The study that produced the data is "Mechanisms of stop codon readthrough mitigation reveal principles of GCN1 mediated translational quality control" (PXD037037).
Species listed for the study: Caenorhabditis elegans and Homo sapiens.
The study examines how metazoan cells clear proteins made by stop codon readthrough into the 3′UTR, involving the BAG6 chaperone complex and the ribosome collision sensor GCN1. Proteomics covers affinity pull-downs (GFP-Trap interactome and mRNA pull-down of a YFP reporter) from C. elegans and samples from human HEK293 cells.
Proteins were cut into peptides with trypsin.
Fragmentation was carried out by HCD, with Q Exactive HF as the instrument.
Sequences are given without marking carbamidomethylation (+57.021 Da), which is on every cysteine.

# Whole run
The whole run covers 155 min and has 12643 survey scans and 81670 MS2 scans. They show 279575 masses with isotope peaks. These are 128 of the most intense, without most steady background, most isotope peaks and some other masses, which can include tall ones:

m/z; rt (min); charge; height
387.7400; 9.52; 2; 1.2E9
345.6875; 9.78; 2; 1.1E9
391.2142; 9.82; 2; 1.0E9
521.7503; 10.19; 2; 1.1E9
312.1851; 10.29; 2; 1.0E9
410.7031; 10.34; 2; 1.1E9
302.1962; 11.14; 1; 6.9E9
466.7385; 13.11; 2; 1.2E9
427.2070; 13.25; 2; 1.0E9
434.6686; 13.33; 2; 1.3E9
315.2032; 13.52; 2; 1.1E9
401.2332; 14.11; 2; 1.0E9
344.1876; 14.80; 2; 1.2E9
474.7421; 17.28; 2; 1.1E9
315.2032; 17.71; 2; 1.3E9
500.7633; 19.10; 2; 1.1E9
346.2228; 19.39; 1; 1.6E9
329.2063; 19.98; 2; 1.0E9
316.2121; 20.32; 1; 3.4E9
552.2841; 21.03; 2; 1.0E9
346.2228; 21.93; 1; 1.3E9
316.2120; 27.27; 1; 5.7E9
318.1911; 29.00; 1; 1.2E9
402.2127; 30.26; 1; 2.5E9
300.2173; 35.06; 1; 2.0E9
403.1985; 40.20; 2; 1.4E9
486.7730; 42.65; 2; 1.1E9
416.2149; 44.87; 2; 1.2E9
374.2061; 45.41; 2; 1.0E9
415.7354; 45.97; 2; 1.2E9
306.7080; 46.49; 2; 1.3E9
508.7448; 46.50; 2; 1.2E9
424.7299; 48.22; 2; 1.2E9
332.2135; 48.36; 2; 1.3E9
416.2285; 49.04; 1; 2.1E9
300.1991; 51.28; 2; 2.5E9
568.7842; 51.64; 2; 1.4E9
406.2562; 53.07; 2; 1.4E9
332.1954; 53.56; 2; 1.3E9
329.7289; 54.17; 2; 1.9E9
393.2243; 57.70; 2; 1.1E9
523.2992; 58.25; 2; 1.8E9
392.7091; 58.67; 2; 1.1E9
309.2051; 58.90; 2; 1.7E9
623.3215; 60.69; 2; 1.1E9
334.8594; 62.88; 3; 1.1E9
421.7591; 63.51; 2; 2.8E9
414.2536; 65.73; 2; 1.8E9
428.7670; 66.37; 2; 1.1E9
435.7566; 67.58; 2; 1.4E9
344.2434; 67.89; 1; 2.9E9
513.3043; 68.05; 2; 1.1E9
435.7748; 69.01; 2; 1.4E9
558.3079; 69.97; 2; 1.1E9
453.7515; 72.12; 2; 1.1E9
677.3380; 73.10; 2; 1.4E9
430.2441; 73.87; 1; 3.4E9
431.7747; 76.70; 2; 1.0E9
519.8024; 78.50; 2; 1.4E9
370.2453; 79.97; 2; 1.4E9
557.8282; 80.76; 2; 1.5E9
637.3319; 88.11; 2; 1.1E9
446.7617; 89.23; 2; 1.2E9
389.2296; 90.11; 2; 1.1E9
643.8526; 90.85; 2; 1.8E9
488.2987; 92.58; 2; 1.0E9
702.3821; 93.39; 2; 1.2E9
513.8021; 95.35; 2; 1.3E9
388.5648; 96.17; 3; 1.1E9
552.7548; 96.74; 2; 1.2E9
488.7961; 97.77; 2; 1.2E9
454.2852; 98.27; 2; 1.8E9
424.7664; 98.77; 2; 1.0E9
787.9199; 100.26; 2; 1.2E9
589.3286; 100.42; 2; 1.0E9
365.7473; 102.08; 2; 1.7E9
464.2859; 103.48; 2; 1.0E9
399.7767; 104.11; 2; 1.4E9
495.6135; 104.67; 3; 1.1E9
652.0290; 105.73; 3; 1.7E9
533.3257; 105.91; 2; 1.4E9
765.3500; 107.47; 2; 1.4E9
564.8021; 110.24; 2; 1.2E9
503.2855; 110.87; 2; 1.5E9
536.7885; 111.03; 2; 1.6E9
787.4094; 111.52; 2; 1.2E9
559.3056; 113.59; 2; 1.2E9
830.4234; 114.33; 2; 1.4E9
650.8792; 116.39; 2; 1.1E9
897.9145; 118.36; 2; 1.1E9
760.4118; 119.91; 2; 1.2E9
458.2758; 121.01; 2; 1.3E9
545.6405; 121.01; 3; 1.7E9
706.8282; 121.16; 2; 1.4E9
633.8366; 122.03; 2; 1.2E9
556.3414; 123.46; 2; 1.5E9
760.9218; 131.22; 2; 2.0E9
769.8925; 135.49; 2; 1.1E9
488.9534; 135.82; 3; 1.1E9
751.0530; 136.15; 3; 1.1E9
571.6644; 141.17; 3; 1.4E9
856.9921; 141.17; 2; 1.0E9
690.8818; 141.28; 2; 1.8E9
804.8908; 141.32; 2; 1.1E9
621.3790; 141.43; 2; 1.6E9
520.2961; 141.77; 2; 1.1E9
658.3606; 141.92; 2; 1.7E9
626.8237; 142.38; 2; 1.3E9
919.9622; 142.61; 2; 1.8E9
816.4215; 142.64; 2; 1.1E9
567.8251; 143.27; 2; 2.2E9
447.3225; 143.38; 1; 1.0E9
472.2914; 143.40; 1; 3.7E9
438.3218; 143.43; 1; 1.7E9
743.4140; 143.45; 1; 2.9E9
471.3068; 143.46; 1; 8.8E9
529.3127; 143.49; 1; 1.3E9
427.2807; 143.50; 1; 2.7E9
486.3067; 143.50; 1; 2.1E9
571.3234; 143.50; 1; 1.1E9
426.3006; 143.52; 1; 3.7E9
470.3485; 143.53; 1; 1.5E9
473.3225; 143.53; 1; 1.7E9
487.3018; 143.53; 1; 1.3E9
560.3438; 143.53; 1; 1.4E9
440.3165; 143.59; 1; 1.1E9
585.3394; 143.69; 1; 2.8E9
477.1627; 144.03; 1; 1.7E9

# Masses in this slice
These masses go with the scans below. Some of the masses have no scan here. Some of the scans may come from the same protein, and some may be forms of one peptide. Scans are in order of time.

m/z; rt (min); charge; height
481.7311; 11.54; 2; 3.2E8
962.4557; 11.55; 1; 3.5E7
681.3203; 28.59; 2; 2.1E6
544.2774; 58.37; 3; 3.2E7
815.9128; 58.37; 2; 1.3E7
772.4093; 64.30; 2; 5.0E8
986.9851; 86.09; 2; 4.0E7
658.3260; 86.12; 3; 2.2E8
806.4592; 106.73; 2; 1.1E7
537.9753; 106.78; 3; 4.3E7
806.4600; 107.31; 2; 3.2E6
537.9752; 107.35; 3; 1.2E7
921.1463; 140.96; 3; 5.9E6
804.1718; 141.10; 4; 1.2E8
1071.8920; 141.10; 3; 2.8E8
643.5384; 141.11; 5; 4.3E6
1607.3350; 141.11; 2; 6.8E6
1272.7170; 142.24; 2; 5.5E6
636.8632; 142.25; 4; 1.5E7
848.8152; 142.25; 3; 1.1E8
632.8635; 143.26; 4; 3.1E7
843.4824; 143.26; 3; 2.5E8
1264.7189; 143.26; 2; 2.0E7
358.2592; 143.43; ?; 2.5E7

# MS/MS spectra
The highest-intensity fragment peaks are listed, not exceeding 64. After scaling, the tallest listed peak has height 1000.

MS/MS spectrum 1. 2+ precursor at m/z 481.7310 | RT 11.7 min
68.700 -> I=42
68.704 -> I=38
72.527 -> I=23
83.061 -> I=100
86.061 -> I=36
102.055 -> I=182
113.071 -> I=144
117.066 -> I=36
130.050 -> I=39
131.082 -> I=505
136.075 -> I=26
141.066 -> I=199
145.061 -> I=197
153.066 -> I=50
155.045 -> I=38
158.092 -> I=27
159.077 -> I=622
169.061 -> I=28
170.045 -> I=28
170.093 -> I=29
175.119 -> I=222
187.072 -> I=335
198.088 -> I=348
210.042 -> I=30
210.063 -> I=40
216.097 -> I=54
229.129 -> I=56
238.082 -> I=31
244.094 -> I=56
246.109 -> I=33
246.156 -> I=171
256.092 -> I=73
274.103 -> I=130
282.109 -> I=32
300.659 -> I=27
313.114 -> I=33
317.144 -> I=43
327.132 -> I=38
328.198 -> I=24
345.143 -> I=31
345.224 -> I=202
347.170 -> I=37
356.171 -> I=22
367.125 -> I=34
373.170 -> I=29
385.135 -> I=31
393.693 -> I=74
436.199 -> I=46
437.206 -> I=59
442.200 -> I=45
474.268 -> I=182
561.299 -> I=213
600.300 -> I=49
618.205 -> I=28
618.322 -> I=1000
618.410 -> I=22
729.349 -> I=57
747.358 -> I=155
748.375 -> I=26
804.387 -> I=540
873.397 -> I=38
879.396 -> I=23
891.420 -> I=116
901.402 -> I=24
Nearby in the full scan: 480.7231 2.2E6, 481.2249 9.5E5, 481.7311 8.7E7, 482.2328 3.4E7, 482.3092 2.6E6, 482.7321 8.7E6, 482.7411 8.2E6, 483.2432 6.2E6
Fragment assignments:
y1 +R: 175.119
y2 +A: 246.156
y3 +V: 345.224
y4 +E: 474.268
y5 +S: 561.299
y6 +G: 618.322
y7 +E: 747.358
y8 +G: 804.387
y9 +S: 891.420
b2 +AS: 159.077
b3 +G: 216.097
b4 +E: 345.143
y1-NH3: 158.092
y2-NH3: 229.129
y3-NH3: 328.198
y6-H2O 2+: 300.659
y7-H2O: 729.349
y8-H2O 2+: 393.693
y9-H2O: 873.397
y9-H2O 2+: 437.206
b2-H2O: 141.066
b3-H2O: 198.088
b4-H2O: 327.132
a2: 131.082
a4: 317.144
int(SG-CO): 117.066
int(SG): 145.061
int(GE-H2O): 169.061
int(GE): 187.072
int(GEG): 244.094
int(SGE-H2O): 256.092
int(SGE): 274.103
int(GSEV): 373.170
imm(E): 102.055
Potential peptides:
* ASGEGSEVAR (prob. 0.99)
From: ATP synthase subunit delta, mitochondrial (F58F12.1, Q09544)

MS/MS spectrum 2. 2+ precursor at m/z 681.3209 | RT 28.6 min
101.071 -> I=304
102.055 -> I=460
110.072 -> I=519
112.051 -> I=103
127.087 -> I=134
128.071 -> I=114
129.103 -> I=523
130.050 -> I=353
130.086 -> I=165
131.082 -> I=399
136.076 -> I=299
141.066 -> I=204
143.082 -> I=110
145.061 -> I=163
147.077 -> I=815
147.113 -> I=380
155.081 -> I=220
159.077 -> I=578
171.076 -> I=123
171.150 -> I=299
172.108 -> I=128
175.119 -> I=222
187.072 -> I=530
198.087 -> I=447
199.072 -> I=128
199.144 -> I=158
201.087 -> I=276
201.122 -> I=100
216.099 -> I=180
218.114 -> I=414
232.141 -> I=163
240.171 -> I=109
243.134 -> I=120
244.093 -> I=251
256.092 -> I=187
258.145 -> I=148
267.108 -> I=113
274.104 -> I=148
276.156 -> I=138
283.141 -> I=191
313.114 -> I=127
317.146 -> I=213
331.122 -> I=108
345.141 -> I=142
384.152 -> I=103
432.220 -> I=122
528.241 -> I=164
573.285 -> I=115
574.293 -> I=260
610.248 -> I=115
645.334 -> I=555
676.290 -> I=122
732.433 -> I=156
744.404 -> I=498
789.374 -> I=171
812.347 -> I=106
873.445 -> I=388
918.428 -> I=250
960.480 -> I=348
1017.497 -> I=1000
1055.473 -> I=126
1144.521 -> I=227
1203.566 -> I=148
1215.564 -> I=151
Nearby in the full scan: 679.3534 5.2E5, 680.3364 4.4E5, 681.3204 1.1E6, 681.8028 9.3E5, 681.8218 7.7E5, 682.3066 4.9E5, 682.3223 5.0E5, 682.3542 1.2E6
Relative to scan 1, this peptide measures about 399.18 Da heavier. The peaks in common include that scan's b2, b3 and b4. Moved by the same mass: that scan's y1 to 574.293 (y5 here), y2 to 645.334 (y6 here), y3 to 744.404 (y7 here), y4 to 873.445 (y8 here), y5 to 960.480 (y9 here).
Fragment assignments:
y1 +Q: 147.077
y2 +A: 218.114
y5 +RAE: 574.293
y6 +A: 645.334
y7 +V: 744.404
y8 +E: 873.445
y9 +S: 960.480
y10 +G: 1017.497
y12 +GE: 1203.566
b2 +AS: 159.077
b3 +G: 216.099
b4 +E: 345.141
b12: 1144.521
b13 +A: 1215.564
y1-NH3: 130.050
y2-NH3: 201.087
b2-H2O: 141.066
b3-H2O: 198.087
b5-H2O: 384.152
a2: 131.082
a4: 317.146
int(SG): 145.061
int(GE): 187.072
int(GEG): 244.093
int(SGE-H2O): 256.092
int(SGE): 274.104
imm(Q): 101.071
imm(E): 102.055
Potential peptides:
* ASGEGSEVARAEAQ (prob. 0.99)
From: ATP synthase subunit delta, mitochondrial (F58F12.1, Q09544)

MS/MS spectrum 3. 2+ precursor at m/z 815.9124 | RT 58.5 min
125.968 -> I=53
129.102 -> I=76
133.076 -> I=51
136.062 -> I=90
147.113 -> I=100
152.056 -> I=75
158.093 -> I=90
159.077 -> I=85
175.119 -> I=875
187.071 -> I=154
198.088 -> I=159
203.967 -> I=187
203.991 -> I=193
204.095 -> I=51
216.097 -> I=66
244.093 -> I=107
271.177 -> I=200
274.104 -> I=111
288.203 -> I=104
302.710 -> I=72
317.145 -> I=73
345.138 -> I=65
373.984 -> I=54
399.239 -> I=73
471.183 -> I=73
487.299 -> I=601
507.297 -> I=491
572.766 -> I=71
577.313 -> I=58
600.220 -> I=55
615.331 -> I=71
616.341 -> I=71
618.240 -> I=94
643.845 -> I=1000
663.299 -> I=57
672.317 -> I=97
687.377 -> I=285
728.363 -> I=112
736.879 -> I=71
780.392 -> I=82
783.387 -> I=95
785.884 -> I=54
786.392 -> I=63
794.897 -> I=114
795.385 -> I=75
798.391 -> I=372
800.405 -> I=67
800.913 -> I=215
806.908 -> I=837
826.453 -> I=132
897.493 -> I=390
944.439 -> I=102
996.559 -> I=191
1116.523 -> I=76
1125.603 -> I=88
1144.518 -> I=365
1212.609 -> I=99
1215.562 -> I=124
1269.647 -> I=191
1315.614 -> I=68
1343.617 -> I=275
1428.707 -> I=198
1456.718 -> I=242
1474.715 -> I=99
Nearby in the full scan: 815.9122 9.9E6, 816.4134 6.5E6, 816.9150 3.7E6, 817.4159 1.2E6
Compared with scan 2, this peptide measures about 269.18 Da heavier. Shared peaks include that scan's b2, b3, b4, b12 and b13. Shifted by that mass: scan 2's y2 to 487.299 (y4 here).
Fragment assignments:
y1 +R: 175.119
y2 +I: 288.203
y4 +AQ: 487.299
y5 +E: 616.341
y6 +A: 687.377
y9 2+ +VAR: 507.297
y11 2+ +SE: 615.331
y12 2+ +G: 643.845
y14 2+ +GE: 736.879
y15 2+ +S: 780.392
b2 +AS: 159.077
b3 +G: 216.097
b4 +E: 345.138
b7 +GSE: 618.240
b10 +VAR: 944.439
b12 +AE: 1144.518
b12 2+: 572.766
b13 +A: 1215.562
b14 +Q: 1343.617
b14 2+: 672.317
b15 +I: 1456.718
y1-NH3: 158.093
y2-NH3: 271.177
y3-NH3: 399.239
y7-NH3: 826.453
y8-NH3: 897.493
y9-NH3: 996.559
y10-NH3: 1125.603
y12-NH3: 1269.647
y14-NH3 2+: 728.363
b3-H2O: 198.088
b6-H2O: 471.183
b7-H2O: 600.220
a4: 317.145
a12: 1116.523
a15: 1428.707
prec-H2O 2+: 806.908
int(GE): 187.071
int(GEG): 244.093
int(SGE): 274.104
Potential peptides:
* ASGEGSEVARAEAQIR (prob. 0.99)
From: ATP synthase subunit delta, mitochondrial (F58F12.1, Q09544)

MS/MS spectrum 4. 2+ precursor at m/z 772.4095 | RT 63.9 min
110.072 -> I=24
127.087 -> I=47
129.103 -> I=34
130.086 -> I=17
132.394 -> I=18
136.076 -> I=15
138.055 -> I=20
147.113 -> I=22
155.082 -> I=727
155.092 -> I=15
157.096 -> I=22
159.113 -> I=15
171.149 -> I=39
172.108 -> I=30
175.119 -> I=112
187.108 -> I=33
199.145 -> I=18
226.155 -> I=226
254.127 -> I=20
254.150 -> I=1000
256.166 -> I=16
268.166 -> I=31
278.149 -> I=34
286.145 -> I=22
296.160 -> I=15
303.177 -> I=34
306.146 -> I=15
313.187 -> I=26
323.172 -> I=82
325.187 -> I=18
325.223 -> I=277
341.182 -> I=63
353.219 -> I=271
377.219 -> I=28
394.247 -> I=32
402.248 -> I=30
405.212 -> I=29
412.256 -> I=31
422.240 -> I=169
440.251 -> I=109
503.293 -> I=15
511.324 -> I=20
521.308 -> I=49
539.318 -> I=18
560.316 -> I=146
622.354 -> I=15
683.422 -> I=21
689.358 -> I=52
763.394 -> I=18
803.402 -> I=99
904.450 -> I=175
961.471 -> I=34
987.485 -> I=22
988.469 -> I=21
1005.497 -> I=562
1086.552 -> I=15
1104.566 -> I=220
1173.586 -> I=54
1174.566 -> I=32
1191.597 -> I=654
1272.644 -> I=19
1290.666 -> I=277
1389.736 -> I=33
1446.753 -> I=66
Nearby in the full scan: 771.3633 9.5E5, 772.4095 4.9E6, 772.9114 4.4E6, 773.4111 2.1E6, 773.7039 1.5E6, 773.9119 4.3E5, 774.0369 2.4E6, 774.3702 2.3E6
Fragment assignments:
y1 +R: 175.119
y2 +Q: 303.177
y3 +V: 402.248
y4 +T: 503.293
y5 +G: 560.316
y6 +E: 689.358
y7 +N: 803.402
y8 +T: 904.450
y9 +T: 1005.497
y10 +V: 1104.566
y11 +S: 1191.597
y12 +V: 1290.666
y13 +V: 1389.736
y14 +G: 1446.753
b2 +PG: 155.082
b3 +V: 254.150
b4 +V: 353.219
b5 +S: 440.251
b6 +V: 539.318
y9-H2O: 987.485
y9-NH3: 988.469
y10-H2O: 1086.552
y11-H2O: 1173.586
y11-NH3: 1174.566
y12-H2O: 1272.644
b5-H2O: 422.240
b6-H2O: 521.308
b7-H2O: 622.354
a2: 127.087
a3: 226.155
a4: 325.223
a5: 412.256
a6: 511.324
int(GV-CO): 129.103
int(GV): 157.096
int(VS-CO): 159.113
int(VV-CO): 171.149
int(VS): 187.108
int(VV): 199.145
int(GVV): 256.166
Potential peptides:
* PGVVSVTTNEGTVQR (prob. 0.99)
From: ATP synthase subunit delta, mitochondrial (F58F12.1, Q09544)

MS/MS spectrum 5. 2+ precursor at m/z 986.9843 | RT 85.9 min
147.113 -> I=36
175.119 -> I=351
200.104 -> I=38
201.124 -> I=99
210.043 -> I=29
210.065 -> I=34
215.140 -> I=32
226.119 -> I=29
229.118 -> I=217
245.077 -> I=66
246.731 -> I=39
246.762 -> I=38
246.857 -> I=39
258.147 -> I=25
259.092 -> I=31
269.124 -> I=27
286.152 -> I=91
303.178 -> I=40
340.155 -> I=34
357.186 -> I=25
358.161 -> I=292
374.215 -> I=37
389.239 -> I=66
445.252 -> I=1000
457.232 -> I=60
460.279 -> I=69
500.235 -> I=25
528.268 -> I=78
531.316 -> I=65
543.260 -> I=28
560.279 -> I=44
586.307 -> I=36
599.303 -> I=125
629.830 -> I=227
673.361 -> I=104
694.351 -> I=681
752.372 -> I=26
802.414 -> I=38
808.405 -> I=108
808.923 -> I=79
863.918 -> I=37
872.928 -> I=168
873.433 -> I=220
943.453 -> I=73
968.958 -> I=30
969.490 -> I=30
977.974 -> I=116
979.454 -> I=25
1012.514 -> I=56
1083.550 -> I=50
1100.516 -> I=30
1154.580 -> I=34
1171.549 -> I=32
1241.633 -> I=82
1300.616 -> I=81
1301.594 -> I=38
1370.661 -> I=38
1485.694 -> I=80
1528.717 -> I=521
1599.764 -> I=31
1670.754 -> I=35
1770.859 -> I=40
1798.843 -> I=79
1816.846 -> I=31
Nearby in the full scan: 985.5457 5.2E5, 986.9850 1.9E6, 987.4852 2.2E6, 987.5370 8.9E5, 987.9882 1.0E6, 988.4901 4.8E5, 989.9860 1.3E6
Fragment assignments:
y1 +R: 175.119
y2 +Q: 303.178
y3 +A: 374.215
y4 +A: 445.252
y5 +D: 560.279
y6 +L: 673.361
y7 +E: 802.414
y8 +A: 873.433
y11 2+ +AAR: 586.307
y12 2+ +S: 629.830
y13 2+ +E: 694.351
y15 2+ +ID: 808.405
y16 2+ +E: 872.928
b2 +VE: 229.118
b3 +E: 358.161
b10: 1100.516
b11 +A: 1171.549
b12 +E: 1300.616
b14 +LD: 1528.717
b15 +A: 1599.764
b17 +AQ: 1798.843
y2-NH3: 286.152
y3-NH3: 357.186
y9-NH3: 1012.514
y10-NH3: 1083.550
y11-NH3: 1154.580
y12-NH3: 1241.633
y13-NH3: 1370.661
y14-NH3: 1485.694
y16-H2O 2+: 863.918
b3-H2O: 340.155
a2: 201.124
a17: 1770.859
prec-H2O 2+: 977.974
int(AQ): 200.104
int(DE): 245.077
int(EE): 259.092
Potential peptides:
* VEEIDESAARAELDAAQR (prob. 0.99)
From: ATP synthase subunit delta, mitochondrial (F58F12.1, Q09544)

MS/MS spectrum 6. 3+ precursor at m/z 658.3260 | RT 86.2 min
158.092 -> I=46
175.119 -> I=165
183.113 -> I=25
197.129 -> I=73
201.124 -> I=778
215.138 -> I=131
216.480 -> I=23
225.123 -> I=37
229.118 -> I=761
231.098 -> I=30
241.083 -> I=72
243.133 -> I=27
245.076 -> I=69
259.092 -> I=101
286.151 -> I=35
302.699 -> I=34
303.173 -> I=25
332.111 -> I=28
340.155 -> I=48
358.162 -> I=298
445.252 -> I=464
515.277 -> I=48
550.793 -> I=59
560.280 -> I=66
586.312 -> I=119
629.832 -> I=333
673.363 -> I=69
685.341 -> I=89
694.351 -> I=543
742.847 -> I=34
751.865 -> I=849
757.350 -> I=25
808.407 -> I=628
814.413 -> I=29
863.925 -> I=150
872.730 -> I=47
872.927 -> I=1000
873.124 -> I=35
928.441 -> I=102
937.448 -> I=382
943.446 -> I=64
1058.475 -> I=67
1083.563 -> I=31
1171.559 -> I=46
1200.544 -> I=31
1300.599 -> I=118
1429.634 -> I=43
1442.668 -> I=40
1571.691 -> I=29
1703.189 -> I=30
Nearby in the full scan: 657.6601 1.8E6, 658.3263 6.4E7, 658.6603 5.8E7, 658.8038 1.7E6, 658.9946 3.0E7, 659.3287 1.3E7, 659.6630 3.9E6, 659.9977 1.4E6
The same neutral mass as scan 5, in a different charge state and at about the same time. The peaks in common include scan 5's y4, y5, y6, y11 2+, y12 2+, y13 2+, y15 2+ and y16 2+.
Fragment assignments:
y1 +R: 175.119
y4 +AAQ: 445.252
y5 +D: 560.280
y6 +L: 673.363
y9 2+ +RAE: 515.277
y10 2+ +A: 550.793
y11 2+ +A: 586.312
y12 2+ +S: 629.832
y13 2+ +E: 694.351
y14 2+ +D: 751.865
y15 2+ +I: 808.407
y16 2+ +E: 872.927
y17 2+ +E: 937.448
b2 +VE: 229.118
b3 +E: 358.162
b11: 1171.559
b12 +E: 1300.599
y1-NH3: 158.092
y2-NH3: 286.151
y10-NH3: 1083.563
y13-H2O 2+: 685.341
y16-H2O 2+: 863.925
y17-H2O 2+: 928.441
a2: 201.124
int(EI-CO): 215.138
int(EI-H2O): 225.123
int(EE-CO): 231.098
int(EE-H2O): 241.083
int(EI): 243.133
int(DE): 245.076
int(EE): 259.092
int(DES): 332.111
Potential peptides:
* VEEIDESAARAELDAAQR (prob. 0.99)
From: ATP synthase subunit delta, mitochondrial (F58F12.1, Q09544)

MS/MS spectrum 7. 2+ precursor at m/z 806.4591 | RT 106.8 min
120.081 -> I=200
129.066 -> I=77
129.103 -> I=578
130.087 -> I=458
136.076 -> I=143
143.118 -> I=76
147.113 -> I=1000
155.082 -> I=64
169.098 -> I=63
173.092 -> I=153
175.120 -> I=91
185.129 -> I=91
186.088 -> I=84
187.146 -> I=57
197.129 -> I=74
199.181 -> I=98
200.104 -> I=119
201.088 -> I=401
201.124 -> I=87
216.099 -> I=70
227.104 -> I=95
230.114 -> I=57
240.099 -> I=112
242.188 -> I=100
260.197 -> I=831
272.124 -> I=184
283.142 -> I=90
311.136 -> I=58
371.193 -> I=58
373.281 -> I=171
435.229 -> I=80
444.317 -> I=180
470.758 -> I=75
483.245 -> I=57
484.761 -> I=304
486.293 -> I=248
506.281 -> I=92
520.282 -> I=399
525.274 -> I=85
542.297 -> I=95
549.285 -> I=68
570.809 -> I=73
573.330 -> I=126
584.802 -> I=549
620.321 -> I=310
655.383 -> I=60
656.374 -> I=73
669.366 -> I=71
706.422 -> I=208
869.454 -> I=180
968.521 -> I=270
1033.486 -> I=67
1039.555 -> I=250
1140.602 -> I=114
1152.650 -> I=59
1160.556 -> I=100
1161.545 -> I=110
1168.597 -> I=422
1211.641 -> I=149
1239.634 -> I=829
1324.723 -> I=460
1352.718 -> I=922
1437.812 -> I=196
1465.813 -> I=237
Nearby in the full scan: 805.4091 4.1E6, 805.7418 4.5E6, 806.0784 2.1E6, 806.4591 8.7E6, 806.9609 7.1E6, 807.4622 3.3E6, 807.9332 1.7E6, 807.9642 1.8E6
Fragment assignments:
y1 +K: 147.113
y2 +I: 260.197
y3 +L: 373.281
y4 +A: 444.317
y13 2+: 706.422
b2 +AE: 201.088
b3 +A: 272.124
b6 +QIR: 669.366
b8 +AE: 869.454
b8 2+: 435.229
b9 +V: 968.521
b9 2+: 484.761
b10 +A: 1039.555
b10 2+: 520.282
b11 +E: 1168.597
b11 2+: 584.802
b12 +A: 1239.634
b12 2+: 620.321
b13 +L: 1352.718
b14 +I: 1465.813
y1-H2O: 129.103
y1-NH3: 130.087
y2-H2O: 242.188
a2: 173.092
a11: 1140.602
a12: 1211.641
a13: 1324.723
a14: 1437.812
int(AL): 185.129
int(AQ): 200.104
int(AEVA): 371.193
Potential peptides:
* AEAQIRAEVAEALIK (prob. 0.99)
From: ATP synthase subunit delta, mitochondrial (F58F12.1, Q09544)

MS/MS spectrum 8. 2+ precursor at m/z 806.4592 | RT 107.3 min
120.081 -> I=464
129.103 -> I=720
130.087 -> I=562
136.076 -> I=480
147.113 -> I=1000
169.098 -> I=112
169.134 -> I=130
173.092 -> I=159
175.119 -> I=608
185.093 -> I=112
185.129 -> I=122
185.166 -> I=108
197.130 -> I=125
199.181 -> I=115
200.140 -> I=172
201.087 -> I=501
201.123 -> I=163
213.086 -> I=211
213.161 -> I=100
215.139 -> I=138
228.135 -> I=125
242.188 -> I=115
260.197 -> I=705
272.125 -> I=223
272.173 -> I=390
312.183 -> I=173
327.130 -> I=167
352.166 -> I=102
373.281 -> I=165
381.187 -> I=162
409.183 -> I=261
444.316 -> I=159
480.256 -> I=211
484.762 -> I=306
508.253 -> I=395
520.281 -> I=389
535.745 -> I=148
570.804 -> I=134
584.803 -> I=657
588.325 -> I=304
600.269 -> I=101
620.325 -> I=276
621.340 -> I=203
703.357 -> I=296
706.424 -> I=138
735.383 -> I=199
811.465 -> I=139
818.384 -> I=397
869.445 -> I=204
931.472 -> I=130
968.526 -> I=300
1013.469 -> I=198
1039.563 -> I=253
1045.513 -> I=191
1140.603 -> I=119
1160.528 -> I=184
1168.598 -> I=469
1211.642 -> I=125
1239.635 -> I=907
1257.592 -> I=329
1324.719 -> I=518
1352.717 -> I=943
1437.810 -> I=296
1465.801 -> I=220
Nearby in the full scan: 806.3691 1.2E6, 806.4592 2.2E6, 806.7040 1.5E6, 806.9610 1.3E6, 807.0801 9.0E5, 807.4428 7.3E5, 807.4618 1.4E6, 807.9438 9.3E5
Same precursor as scan 7. The peaks in common include scan 7's b12 2+, b13, b14, y1, y2, y3, y4 and y13 2+.
Fragment assignments:
y1 +K: 147.113
y2 +I: 260.197
y3 +L: 373.281
y4 +A: 444.316
y13 2+: 706.424
b2 +AE: 201.087
b3 +A: 272.125
b8: 869.445
b9 +V: 968.526
b9 2+: 484.762
b10 +A: 1039.563
b10 2+: 520.281
b11 +E: 1168.598
b11 2+: 584.803
b12 +A: 1239.635
b12 2+: 620.325
b13 +L: 1352.717
b14 +I: 1465.801
y1-H2O: 129.103
y1-NH3: 130.087
y2-H2O: 242.188
a2: 173.092
a11: 1140.603
a12: 1211.642
a13: 1324.719
a14: 1437.810
int(AL): 185.129
Potential peptides:
* AEAQIRAEVAEALIK (prob. 0.99)
From: ATP synthase subunit delta, mitochondrial (F58F12.1, Q09544)
Further peaks fit a co-eluting peptide: GVDHVINYDM[Oxidation]PDNIDDYIHR (3+, m/z 806.37): y1 175.119, b4 409.183, b5 508.253, y4 588.325, b6 621.340, y5 703.357, b7 735.383, y6 818.384, b9 1013.469, y8 1045.513, y9 1160.528, y10 1257.592

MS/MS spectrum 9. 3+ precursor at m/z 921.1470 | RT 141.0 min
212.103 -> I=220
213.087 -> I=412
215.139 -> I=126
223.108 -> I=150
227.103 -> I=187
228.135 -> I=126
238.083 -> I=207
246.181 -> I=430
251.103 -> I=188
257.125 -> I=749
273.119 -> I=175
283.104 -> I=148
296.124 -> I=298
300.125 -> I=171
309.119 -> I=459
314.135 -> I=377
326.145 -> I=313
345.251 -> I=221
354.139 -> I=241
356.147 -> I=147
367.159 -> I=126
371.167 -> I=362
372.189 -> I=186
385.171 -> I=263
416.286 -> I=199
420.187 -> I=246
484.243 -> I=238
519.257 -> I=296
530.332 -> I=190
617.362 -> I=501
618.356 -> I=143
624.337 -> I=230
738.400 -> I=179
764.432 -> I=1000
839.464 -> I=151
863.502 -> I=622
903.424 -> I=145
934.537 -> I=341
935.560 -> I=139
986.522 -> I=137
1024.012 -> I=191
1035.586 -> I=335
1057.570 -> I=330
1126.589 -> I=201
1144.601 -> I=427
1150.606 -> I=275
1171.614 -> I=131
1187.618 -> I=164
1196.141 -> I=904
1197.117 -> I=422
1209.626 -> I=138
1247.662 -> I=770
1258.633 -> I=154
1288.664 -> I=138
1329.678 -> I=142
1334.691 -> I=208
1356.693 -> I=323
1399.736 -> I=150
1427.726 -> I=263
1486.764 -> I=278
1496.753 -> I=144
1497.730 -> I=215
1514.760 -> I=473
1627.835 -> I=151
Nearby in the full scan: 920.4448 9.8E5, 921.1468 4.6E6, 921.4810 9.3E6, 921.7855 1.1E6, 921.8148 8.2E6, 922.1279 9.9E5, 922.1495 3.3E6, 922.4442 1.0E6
Fragment assignments:
y2 +VK: 246.181
y3 +V: 345.251
y4 +A: 416.286
y5 +N: 530.332
y6 +S: 617.362
y7 +F: 764.432
y8 +V: 863.502
y9 +A: 934.537
y10 +T: 1035.586
y11 +D: 1150.606
y12 +P: 1247.662
y12 2+: 624.337
y13 +S: 1334.691
y22 2+: 1196.141
y24 2+ +AN: 1288.664
b3 +ANA: 257.125
b4 +N: 371.167
b11: 1209.626
b12 +F: 1356.693
b13 +A: 1427.726
b14 +S: 1514.760
b24 2+: 1258.633
y22-NH3 2+: 1187.618
b4-NH3: 354.139
b14-H2O: 1496.753
b14-NH3: 1497.730
a13: 1399.736
a14: 1486.764
int(NP): 212.103
int(PD): 213.087
int(LT): 215.139
int(PE): 227.103
int(SNA): 273.119
int(PDT-H2O): 296.124
int(PDT): 314.135
int(PEE): 356.147
int(SNAV): 372.189
int(PDTA): 385.171
int(FSNA): 420.187
int(PDTAV): 484.243
Potential peptides:
* ANANPEELRLTFASPDTAVFSNAVVK (prob. 0.99)
From: ATP synthase subunit delta, mitochondrial (F58F12.1, Q09544)

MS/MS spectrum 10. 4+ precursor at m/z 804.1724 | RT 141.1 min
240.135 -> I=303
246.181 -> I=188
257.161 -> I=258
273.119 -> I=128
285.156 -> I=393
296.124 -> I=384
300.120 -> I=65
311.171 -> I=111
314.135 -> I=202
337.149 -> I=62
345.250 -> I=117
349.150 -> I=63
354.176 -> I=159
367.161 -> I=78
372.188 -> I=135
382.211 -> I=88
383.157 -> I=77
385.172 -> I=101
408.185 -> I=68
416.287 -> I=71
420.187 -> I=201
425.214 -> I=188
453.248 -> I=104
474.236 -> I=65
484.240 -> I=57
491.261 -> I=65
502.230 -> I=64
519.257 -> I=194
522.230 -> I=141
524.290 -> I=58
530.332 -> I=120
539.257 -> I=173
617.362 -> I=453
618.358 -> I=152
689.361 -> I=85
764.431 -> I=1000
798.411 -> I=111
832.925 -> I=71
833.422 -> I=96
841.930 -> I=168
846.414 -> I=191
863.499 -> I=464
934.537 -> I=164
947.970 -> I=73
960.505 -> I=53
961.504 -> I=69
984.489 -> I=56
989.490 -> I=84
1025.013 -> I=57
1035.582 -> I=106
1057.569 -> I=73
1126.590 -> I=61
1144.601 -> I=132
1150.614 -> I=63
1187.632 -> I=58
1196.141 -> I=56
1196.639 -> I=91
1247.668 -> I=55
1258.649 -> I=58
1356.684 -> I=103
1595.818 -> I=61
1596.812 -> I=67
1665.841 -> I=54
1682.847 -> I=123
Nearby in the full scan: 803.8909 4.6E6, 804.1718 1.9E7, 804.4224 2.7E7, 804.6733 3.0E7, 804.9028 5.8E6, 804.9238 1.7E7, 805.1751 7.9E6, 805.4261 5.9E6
Relative to scan 9, this peptide measures about 452.24 Da heavier. Shared peaks include scan 9's y6, y7, y8, y9, y10, y11, y12 and y22 2+.
Fragment assignments:
y2 +VK: 246.181
y3 +V: 345.250
y4 +A: 416.287
y5 +N: 530.332
y6 +S: 617.362
y7 +F: 764.431
y8 +V: 863.499
y9 +A: 934.537
y10 +T: 1035.582
y11 +D: 1150.614
y12 +P: 1247.668
y22 2+: 1196.141
b4: 285.156
b5 +P: 382.211
b6 +A: 453.248
b7 +A: 524.290
y22-NH3 2+: 1187.632
a4: 257.161
int(AAP): 240.135
int(SNA): 273.119
int(PDT-H2O): 296.124
int(SPD): 300.120
int(AAAP): 311.171
int(PDT): 314.135
int(FSN): 349.150
int(PAAN): 354.176
int(SNAV): 372.188
int(PDTA): 385.172
int(FSNA): 420.187
int(PAANA): 425.214
int(PDTAV): 484.240
int(PAANAN): 539.257
y22 2+ isotope: 1196.639
Potential peptides:
* AAAAPAANANPEELRLTFASPDTAVFSNAVVK (prob. 0.99)
From: ATP synthase subunit delta, mitochondrial (F58F12.1, Q09544)

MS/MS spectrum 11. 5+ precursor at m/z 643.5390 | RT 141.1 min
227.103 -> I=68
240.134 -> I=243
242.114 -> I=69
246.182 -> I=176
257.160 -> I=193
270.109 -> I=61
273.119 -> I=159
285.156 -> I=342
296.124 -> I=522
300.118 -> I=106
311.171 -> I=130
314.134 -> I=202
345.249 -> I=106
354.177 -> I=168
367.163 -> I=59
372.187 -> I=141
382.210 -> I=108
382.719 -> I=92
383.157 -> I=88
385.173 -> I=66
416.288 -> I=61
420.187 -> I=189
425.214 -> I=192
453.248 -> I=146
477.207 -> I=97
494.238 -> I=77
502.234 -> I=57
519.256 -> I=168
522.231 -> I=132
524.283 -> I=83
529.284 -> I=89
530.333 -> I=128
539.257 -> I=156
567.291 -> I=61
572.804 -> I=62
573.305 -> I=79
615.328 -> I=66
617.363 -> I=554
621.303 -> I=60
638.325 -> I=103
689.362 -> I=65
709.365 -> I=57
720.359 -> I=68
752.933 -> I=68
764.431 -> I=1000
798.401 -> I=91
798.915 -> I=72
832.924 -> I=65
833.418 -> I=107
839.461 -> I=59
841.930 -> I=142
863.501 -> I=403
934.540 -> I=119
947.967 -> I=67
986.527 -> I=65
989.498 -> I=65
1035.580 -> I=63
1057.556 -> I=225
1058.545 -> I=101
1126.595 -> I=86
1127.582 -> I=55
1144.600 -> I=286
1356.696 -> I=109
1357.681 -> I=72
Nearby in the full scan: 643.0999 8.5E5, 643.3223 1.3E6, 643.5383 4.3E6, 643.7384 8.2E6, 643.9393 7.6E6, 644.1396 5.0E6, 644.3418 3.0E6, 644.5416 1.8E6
Same neutral mass as scan 10, at another charge and at about the same time. Recurring here: scan 10's y3, y4, y5, y6, y7, y8, y9 and y10.
Fragment assignments:
y2 +VK: 246.182
y3 +V: 345.249
y4 +A: 416.288
y5 +N: 530.333
y6 +S: 617.363
y7 +F: 764.431
y7 2+: 382.719
y8 +V: 863.501
y9 +A: 934.540
y10 +T: 1035.580
b4: 285.156
b5 +P: 382.210
b6 +A: 453.248
b7 +A: 524.283
b8 +N: 638.325
b9 +A: 709.365
y11-NH3 2+: 567.291
y12-H2O 2+: 615.328
b8-NH3: 621.303
a4: 257.160
int(PE): 227.103
int(AAP): 240.134
int(SNA): 273.119
int(PDT-H2O): 296.124
int(SPD): 300.118
int(AAAP): 311.171
int(PDT): 314.134
int(PAAN): 354.177
int(SNAV): 372.187
int(PDTA): 385.173
int(FSNA): 420.187
int(PAANA): 425.214
int(PAANAN): 539.257
Potential peptides:
* AAAAPAANANPEELRLTFASPDTAVFSNAVVK (prob. 0.90)
From: ATP synthase subunit delta, mitochondrial (F58F12.1, Q09544)

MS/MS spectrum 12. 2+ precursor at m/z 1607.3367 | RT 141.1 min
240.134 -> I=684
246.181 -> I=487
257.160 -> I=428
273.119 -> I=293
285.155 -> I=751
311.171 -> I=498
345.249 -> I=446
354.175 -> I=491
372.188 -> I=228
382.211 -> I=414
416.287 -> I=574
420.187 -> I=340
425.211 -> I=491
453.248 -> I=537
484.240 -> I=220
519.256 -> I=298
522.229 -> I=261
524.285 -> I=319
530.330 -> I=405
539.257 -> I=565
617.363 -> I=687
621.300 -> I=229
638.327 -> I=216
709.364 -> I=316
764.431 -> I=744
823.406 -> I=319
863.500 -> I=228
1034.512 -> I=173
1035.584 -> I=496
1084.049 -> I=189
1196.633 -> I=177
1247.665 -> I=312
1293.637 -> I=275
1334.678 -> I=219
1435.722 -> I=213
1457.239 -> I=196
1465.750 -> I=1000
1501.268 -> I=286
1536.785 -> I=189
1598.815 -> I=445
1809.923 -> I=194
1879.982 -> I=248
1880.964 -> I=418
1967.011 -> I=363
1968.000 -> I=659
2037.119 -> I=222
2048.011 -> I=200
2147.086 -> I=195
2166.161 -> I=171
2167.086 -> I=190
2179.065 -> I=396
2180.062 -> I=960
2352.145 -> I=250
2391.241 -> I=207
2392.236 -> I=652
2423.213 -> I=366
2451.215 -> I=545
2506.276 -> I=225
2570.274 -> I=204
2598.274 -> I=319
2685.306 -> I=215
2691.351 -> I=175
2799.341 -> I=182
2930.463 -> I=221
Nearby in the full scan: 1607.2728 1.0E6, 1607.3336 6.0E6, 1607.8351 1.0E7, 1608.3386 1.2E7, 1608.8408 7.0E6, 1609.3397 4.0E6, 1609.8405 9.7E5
The same neutral mass as scan 11, at another charge and at about the same time. Recurring here: that scan's y2, y3, y4, y5, y6, y7, y8 and y10.
Fragment assignments:
y2 +VK: 246.181
y3 +V: 345.249
y4 +A: 416.287
y5 +N: 530.330
y6 +S: 617.363
y7 +F: 764.431
y8 +V: 863.500
y10 +TA: 1035.584
y12 +PD: 1247.665
y22: 2391.241
b4: 285.155
b5 +P: 382.211
b6 +A: 453.248
b7 +A: 524.285
b8 +N: 638.327
b9 +A: 709.364
b10 +N: 823.406
b19: 1879.982
b20 +S: 1967.011
b22 +PD: 2179.065
b8-NH3: 621.300
a4: 257.160
prec-NH3 2+: 1598.815
int(AAP): 240.134
int(SNA): 273.119
int(AAAP): 311.171
int(PAAN): 354.175
int(SNAV): 372.188
int(FSNA): 420.187
int(PDTAV): 484.240
int(PAANAN): 539.257
b20 isotope: 1968.000
b22 isotope: 2180.062
Potential peptides:
* AAAAPAANANPEELRLTFASPDTAVFSNAVVK (prob. 0.98)
From: ATP synthase subunit delta, mitochondrial (F58F12.1, Q09544)

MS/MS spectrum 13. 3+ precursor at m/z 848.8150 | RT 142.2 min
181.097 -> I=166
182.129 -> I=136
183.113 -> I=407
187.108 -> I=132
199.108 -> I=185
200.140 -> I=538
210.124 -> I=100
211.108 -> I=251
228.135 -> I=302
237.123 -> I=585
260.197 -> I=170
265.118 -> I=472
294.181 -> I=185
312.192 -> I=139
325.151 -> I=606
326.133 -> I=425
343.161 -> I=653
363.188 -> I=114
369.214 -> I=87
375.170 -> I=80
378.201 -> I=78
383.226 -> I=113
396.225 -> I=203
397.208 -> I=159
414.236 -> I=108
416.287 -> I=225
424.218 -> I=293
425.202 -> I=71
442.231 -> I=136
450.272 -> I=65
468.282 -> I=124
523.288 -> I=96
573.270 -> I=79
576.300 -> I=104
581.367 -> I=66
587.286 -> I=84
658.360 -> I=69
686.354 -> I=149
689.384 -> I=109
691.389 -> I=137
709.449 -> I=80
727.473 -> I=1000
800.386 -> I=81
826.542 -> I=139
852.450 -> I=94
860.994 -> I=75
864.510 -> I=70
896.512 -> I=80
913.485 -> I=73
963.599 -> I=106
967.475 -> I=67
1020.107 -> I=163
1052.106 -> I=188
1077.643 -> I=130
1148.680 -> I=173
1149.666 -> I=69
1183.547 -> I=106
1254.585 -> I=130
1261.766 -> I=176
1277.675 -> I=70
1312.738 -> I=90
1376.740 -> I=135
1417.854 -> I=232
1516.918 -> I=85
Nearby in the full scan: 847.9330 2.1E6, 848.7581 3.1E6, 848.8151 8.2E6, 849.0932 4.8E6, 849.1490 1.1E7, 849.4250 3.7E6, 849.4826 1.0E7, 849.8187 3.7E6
Fragment assignments:
y2 +LK: 260.197
y4 +GV: 416.287
y7 +PTI: 727.473
y8 +V: 826.542
y9 +H: 963.599
y10 +N: 1077.643
y11 +A: 1148.680
y12 +L: 1261.766
y14 +GV: 1417.854
y15 +V: 1516.918
y17 2+ +GM[Oxidation]: 860.994
y18 2+ +A: 896.512
y21 2+ +PTL: 1052.106
b2 +QV: 228.135
b3 +D: 343.161
b4 +V: 442.231
y18-CH4SO 2+: 864.510
y21-CH4SO 2+: 1020.107
b2-H2O: 210.124
b2-NH3: 211.108
b3-H2O: 325.151
b3-NH3: 326.133
b4-H2O: 424.218
b4-NH3: 425.202
a2: 200.140
a4: 414.236
int(PT-H2O): 181.097
int(PT): 199.108
int(PTL-H2O): 294.181
int(PTL): 312.192
int(PTIG): 369.214
int(AGM[Oxidation]V): 375.170
int(PTLA): 383.226
int(PTIGV): 468.282
int(PTIGVL): 581.367
int(PTLAGM[Oxidation]): 587.286
Potential peptides:
* QVDVPTLAGM[Oxidation]VGVLANHVPTIGVLK (prob. 0.99)
From: ATP synthase subunit delta, mitochondrial (F58F12.1, Q09544)

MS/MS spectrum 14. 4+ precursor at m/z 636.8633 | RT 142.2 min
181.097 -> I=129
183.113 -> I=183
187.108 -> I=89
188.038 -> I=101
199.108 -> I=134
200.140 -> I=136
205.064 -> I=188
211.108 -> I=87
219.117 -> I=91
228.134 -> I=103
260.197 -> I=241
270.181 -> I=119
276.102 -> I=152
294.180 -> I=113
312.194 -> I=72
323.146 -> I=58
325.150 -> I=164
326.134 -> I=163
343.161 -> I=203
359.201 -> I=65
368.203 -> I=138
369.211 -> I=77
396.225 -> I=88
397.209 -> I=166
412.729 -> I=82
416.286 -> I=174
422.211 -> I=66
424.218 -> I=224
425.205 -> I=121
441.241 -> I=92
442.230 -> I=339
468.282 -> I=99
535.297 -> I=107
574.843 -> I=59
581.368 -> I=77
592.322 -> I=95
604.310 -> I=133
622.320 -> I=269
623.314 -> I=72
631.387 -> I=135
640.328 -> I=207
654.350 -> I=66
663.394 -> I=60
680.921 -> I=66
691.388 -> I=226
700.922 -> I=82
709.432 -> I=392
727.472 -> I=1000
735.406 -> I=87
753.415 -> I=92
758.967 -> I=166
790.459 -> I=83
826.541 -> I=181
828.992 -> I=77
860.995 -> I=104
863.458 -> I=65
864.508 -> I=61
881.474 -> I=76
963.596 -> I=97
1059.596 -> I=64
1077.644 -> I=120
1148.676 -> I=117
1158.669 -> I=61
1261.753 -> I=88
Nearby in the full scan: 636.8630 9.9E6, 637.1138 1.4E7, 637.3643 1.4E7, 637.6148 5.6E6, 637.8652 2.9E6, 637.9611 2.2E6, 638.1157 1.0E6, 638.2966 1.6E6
Same neutral mass as scan 13, in a different charge state and at about the same time. Recurring here: scan 13's y4, y7, y8, y9, y10, y11, y12 and y17 2+.
Fragment assignments:
y2 +LK: 260.197
y4 +GV: 416.286
y7 +PTI: 727.472
y8 +V: 826.541
y9 +H: 963.596
y10 +N: 1077.644
y11 +A: 1148.676
y11 2+: 574.843
y12 +L: 1261.753
y12 2+: 631.387
y13 2+ +V: 680.921
y14 2+ +G: 709.432
y15 2+ +V: 758.967
y17 2+ +GM[Oxidation]: 860.995
b2 +QV: 228.134
b3 +D: 343.161
b4 +V: 442.230
b6 +PT: 640.328
b7 +L: 753.415
b9 +AG: 881.474
y14-NH3 2+: 700.922
y17-CH4SO 2+: 828.992
b2-NH3: 211.108
b3-H2O: 325.150
b3-NH3: 326.134
b4-H2O: 424.218
b4-NH3: 425.205
b6-H2O: 622.320
b7-H2O: 735.406
b9-H2O: 863.458
a2: 200.140
int(PT-H2O): 181.097
int(PT): 199.108
int(GM[Oxidation]): 205.064
int(GVL): 270.181
int(AGM[Oxidation]): 276.102
int(PTL-H2O): 294.180
int(PTL): 312.194
int(ANH): 323.146
int(PTIG): 369.211
int(PTIGV): 468.282
int(PTIGVL): 581.368
Potential peptides:
* QVDVPTLAGM[Oxidation]VGVLANHVPTIGVLK (prob. 0.99)
From: ATP synthase subunit delta, mitochondrial (F58F12.1, Q09544)

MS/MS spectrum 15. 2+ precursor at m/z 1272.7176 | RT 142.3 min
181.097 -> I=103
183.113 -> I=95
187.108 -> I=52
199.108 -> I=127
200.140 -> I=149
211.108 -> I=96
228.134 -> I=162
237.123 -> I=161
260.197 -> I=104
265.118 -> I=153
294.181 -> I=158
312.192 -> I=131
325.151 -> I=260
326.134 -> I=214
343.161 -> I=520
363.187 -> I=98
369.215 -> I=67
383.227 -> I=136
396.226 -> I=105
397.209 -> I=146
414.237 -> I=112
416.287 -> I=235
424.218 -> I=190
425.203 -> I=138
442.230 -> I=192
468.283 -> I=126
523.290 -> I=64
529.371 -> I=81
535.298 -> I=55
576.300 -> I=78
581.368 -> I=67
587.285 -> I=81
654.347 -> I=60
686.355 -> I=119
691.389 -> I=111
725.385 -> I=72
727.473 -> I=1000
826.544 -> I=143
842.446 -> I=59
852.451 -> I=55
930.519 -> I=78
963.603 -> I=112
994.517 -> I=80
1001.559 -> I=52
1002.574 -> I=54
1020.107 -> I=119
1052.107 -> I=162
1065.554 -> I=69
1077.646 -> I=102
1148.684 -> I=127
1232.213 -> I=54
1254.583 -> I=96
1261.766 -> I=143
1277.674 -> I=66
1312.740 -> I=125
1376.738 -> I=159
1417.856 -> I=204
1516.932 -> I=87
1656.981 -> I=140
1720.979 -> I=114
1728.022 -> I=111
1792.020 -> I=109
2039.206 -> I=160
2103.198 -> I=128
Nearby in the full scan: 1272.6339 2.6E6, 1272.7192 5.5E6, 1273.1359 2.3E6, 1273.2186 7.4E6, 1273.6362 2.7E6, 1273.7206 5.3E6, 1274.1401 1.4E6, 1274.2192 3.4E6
Same neutral mass as scan 13, in a different charge state and at about the same time. The peaks in common include scan 13's y8, y9, y10, y11, y12, y14, y15 and y21 2+.
Fragment assignments:
y2 +LK: 260.197
y4 +GV: 416.287
y5 +I: 529.371
y7 +PT: 727.473
y8 +V: 826.544
y9 +H: 963.603
y10 +N: 1077.646
y11 +A: 1148.684
y12 +L: 1261.766
y14 +GV: 1417.856
y15 +V: 1516.932
y17 +GM[Oxidation]: 1720.979
y18 +A: 1792.020
y21 +PTL: 2103.198
y21 2+: 1052.107
b2 +QV: 228.134
b3 +D: 343.161
b4 +V: 442.230
y17-CH4SO: 1656.981
y18-CH4SO: 1728.022
y21-CH4SO: 2039.206
y21-CH4SO 2+: 1020.107
b2-NH3: 211.108
b3-H2O: 325.151
b3-NH3: 326.134
b4-H2O: 424.218
b4-NH3: 425.203
a2: 200.140
a4: 414.237
int(PT-H2O): 181.097
int(PT): 199.108
int(PTL-H2O): 294.181
int(PTL): 312.192
int(PTIG): 369.215
int(PTLA): 383.227
int(PTIGV): 468.283
int(PTIGVL): 581.368
int(PTLAGM[Oxidation]): 587.285
Potential peptides:
* QVDVPTLAGM[Oxidation]VGVLANHVPTIGVLK (prob. 0.99)
From: ATP synthase subunit delta, mitochondrial (F58F12.1, Q09544)

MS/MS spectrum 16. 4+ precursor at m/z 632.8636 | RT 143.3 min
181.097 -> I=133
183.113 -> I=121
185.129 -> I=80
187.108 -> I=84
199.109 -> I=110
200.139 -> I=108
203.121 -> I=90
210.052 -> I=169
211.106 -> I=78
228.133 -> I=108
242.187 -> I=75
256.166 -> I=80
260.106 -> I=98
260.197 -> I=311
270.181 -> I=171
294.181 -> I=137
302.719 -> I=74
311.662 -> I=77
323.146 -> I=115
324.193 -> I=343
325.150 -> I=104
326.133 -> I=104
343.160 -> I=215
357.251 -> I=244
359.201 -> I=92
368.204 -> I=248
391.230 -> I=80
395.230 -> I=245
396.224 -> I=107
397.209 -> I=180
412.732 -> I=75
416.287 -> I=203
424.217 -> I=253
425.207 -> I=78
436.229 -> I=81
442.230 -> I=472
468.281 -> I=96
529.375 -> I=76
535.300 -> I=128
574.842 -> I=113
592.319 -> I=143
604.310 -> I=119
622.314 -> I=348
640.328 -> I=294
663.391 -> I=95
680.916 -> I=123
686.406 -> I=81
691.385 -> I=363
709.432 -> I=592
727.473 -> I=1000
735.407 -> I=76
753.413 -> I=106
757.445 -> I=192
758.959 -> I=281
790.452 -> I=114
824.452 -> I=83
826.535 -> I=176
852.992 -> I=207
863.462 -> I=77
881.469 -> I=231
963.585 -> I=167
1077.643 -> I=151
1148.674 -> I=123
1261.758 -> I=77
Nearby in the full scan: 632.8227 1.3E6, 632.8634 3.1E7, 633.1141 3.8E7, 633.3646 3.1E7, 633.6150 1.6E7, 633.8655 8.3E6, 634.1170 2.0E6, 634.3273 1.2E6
Relative to scan 15, the neutral mass is about 16.00 Da lighter. The peaks in common include that scan's y4, y5, y7, y8, y9, y10, y11 and y12.
Fragment assignments:
y2 +LK: 260.197
y4 +GV: 416.287
y5 +I: 529.375
y7 +PT: 727.473
y8 +V: 826.535
y9 +H: 963.585
y10 +N: 1077.643
y11 +A: 1148.674
y11 2+: 574.842
y12 +L: 1261.758
y13 2+ +V: 680.916
y14 2+ +G: 709.432
y15 2+ +V: 758.959
y17 2+ +GM: 852.992
b2 +QV: 228.133
b3 +D: 343.160
b4 +V: 442.230
b6 +PT: 640.328
b7 +L: 753.413
b8 +A: 824.452
b9 +G: 881.469
y2-H2O: 242.187
b2-NH3: 211.106
b3-H2O: 325.150
b3-NH3: 326.133
b4-H2O: 424.217
b4-NH3: 425.207
b6-H2O: 622.314
b7-H2O: 735.407
b9-H2O: 863.462
a2: 200.139
int(PT-H2O): 181.097
int(LA): 185.129
int(PT): 199.109
int(VGV): 256.166
int(AGM): 260.106
int(GVL): 270.181
int(ANH): 323.146
int(LANH): 436.229
int(PTIGV): 468.281
Potential peptides:
* QVDVPTLAGMVGVLANHVPTIGVLK (prob. 0.99)
From: ATP synthase subunit delta, mitochondrial (F58F12.1, Q09544)

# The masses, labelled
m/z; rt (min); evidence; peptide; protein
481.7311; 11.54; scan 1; ASGEGSEVAR; F58F12.1
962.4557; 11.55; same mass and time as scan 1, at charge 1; ASGEGSEVAR; F58F12.1
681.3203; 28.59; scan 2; ASGEGSEVARAEAQ; F58F12.1
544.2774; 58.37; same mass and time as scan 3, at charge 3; ASGEGSEVARAEAQIR; F58F12.1
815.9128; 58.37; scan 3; ASGEGSEVARAEAQIR; F58F12.1
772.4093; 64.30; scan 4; PGVVSVTTNEGTVQR; F58F12.1
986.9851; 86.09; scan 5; VEEIDESAARAELDAAQR; F58F12.1
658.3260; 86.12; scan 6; VEEIDESAARAELDAAQR; F58F12.1
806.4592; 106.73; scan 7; AEAQIRAEVAEALIK; F58F12.1
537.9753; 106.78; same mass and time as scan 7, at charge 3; AEAQIRAEVAEALIK; F58F12.1
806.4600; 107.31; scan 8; AEAQIRAEVAEALIK; F58F12.1
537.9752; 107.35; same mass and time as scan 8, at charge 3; AEAQIRAEVAEALIK; F58F12.1
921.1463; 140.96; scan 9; ANANPEELRLTFASPDTAVFSNAVVK; F58F12.1
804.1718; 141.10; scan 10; AAAAPAANANPEELRLTFASPDTAVFSNAVVK; F58F12.1
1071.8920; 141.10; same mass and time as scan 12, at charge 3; AAAAPAANANPEELRLTFASPDTAVFSNAVVK; F58F12.1
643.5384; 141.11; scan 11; AAAAPAANANPEELRLTFASPDTAVFSNAVVK; F58F12.1
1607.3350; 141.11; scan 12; AAAAPAANANPEELRLTFASPDTAVFSNAVVK; F58F12.1
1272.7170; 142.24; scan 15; QVDVPTLAGM[Oxidation]VGVLANHVPTIGVLK; F58F12.1
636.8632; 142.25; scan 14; QVDVPTLAGM[Oxidation]VGVLANHVPTIGVLK; F58F12.1
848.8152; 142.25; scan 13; QVDVPTLAGM[Oxidation]VGVLANHVPTIGVLK; F58F12.1
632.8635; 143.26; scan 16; QVDVPTLAGMVGVLANHVPTIGVLK; F58F12.1
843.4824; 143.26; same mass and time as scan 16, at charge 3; QVDVPTLAGMVGVLANHVPTIGVLK; F58F12.1
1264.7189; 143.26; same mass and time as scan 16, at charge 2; QVDVPTLAGMVGVLANHVPTIGVLK; F58F12.1
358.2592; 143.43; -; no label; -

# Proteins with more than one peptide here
- Scans 1, 2, 3, 4, 5, 6, 7, 8, 9, 10, 11, 12, 13, 14, 15 and 16: 9 peptides of ATP synthase subunit delta, mitochondrial (F58F12.1, Q09544). These scans cover residues 18-89 and 115-157 of its 163 residues.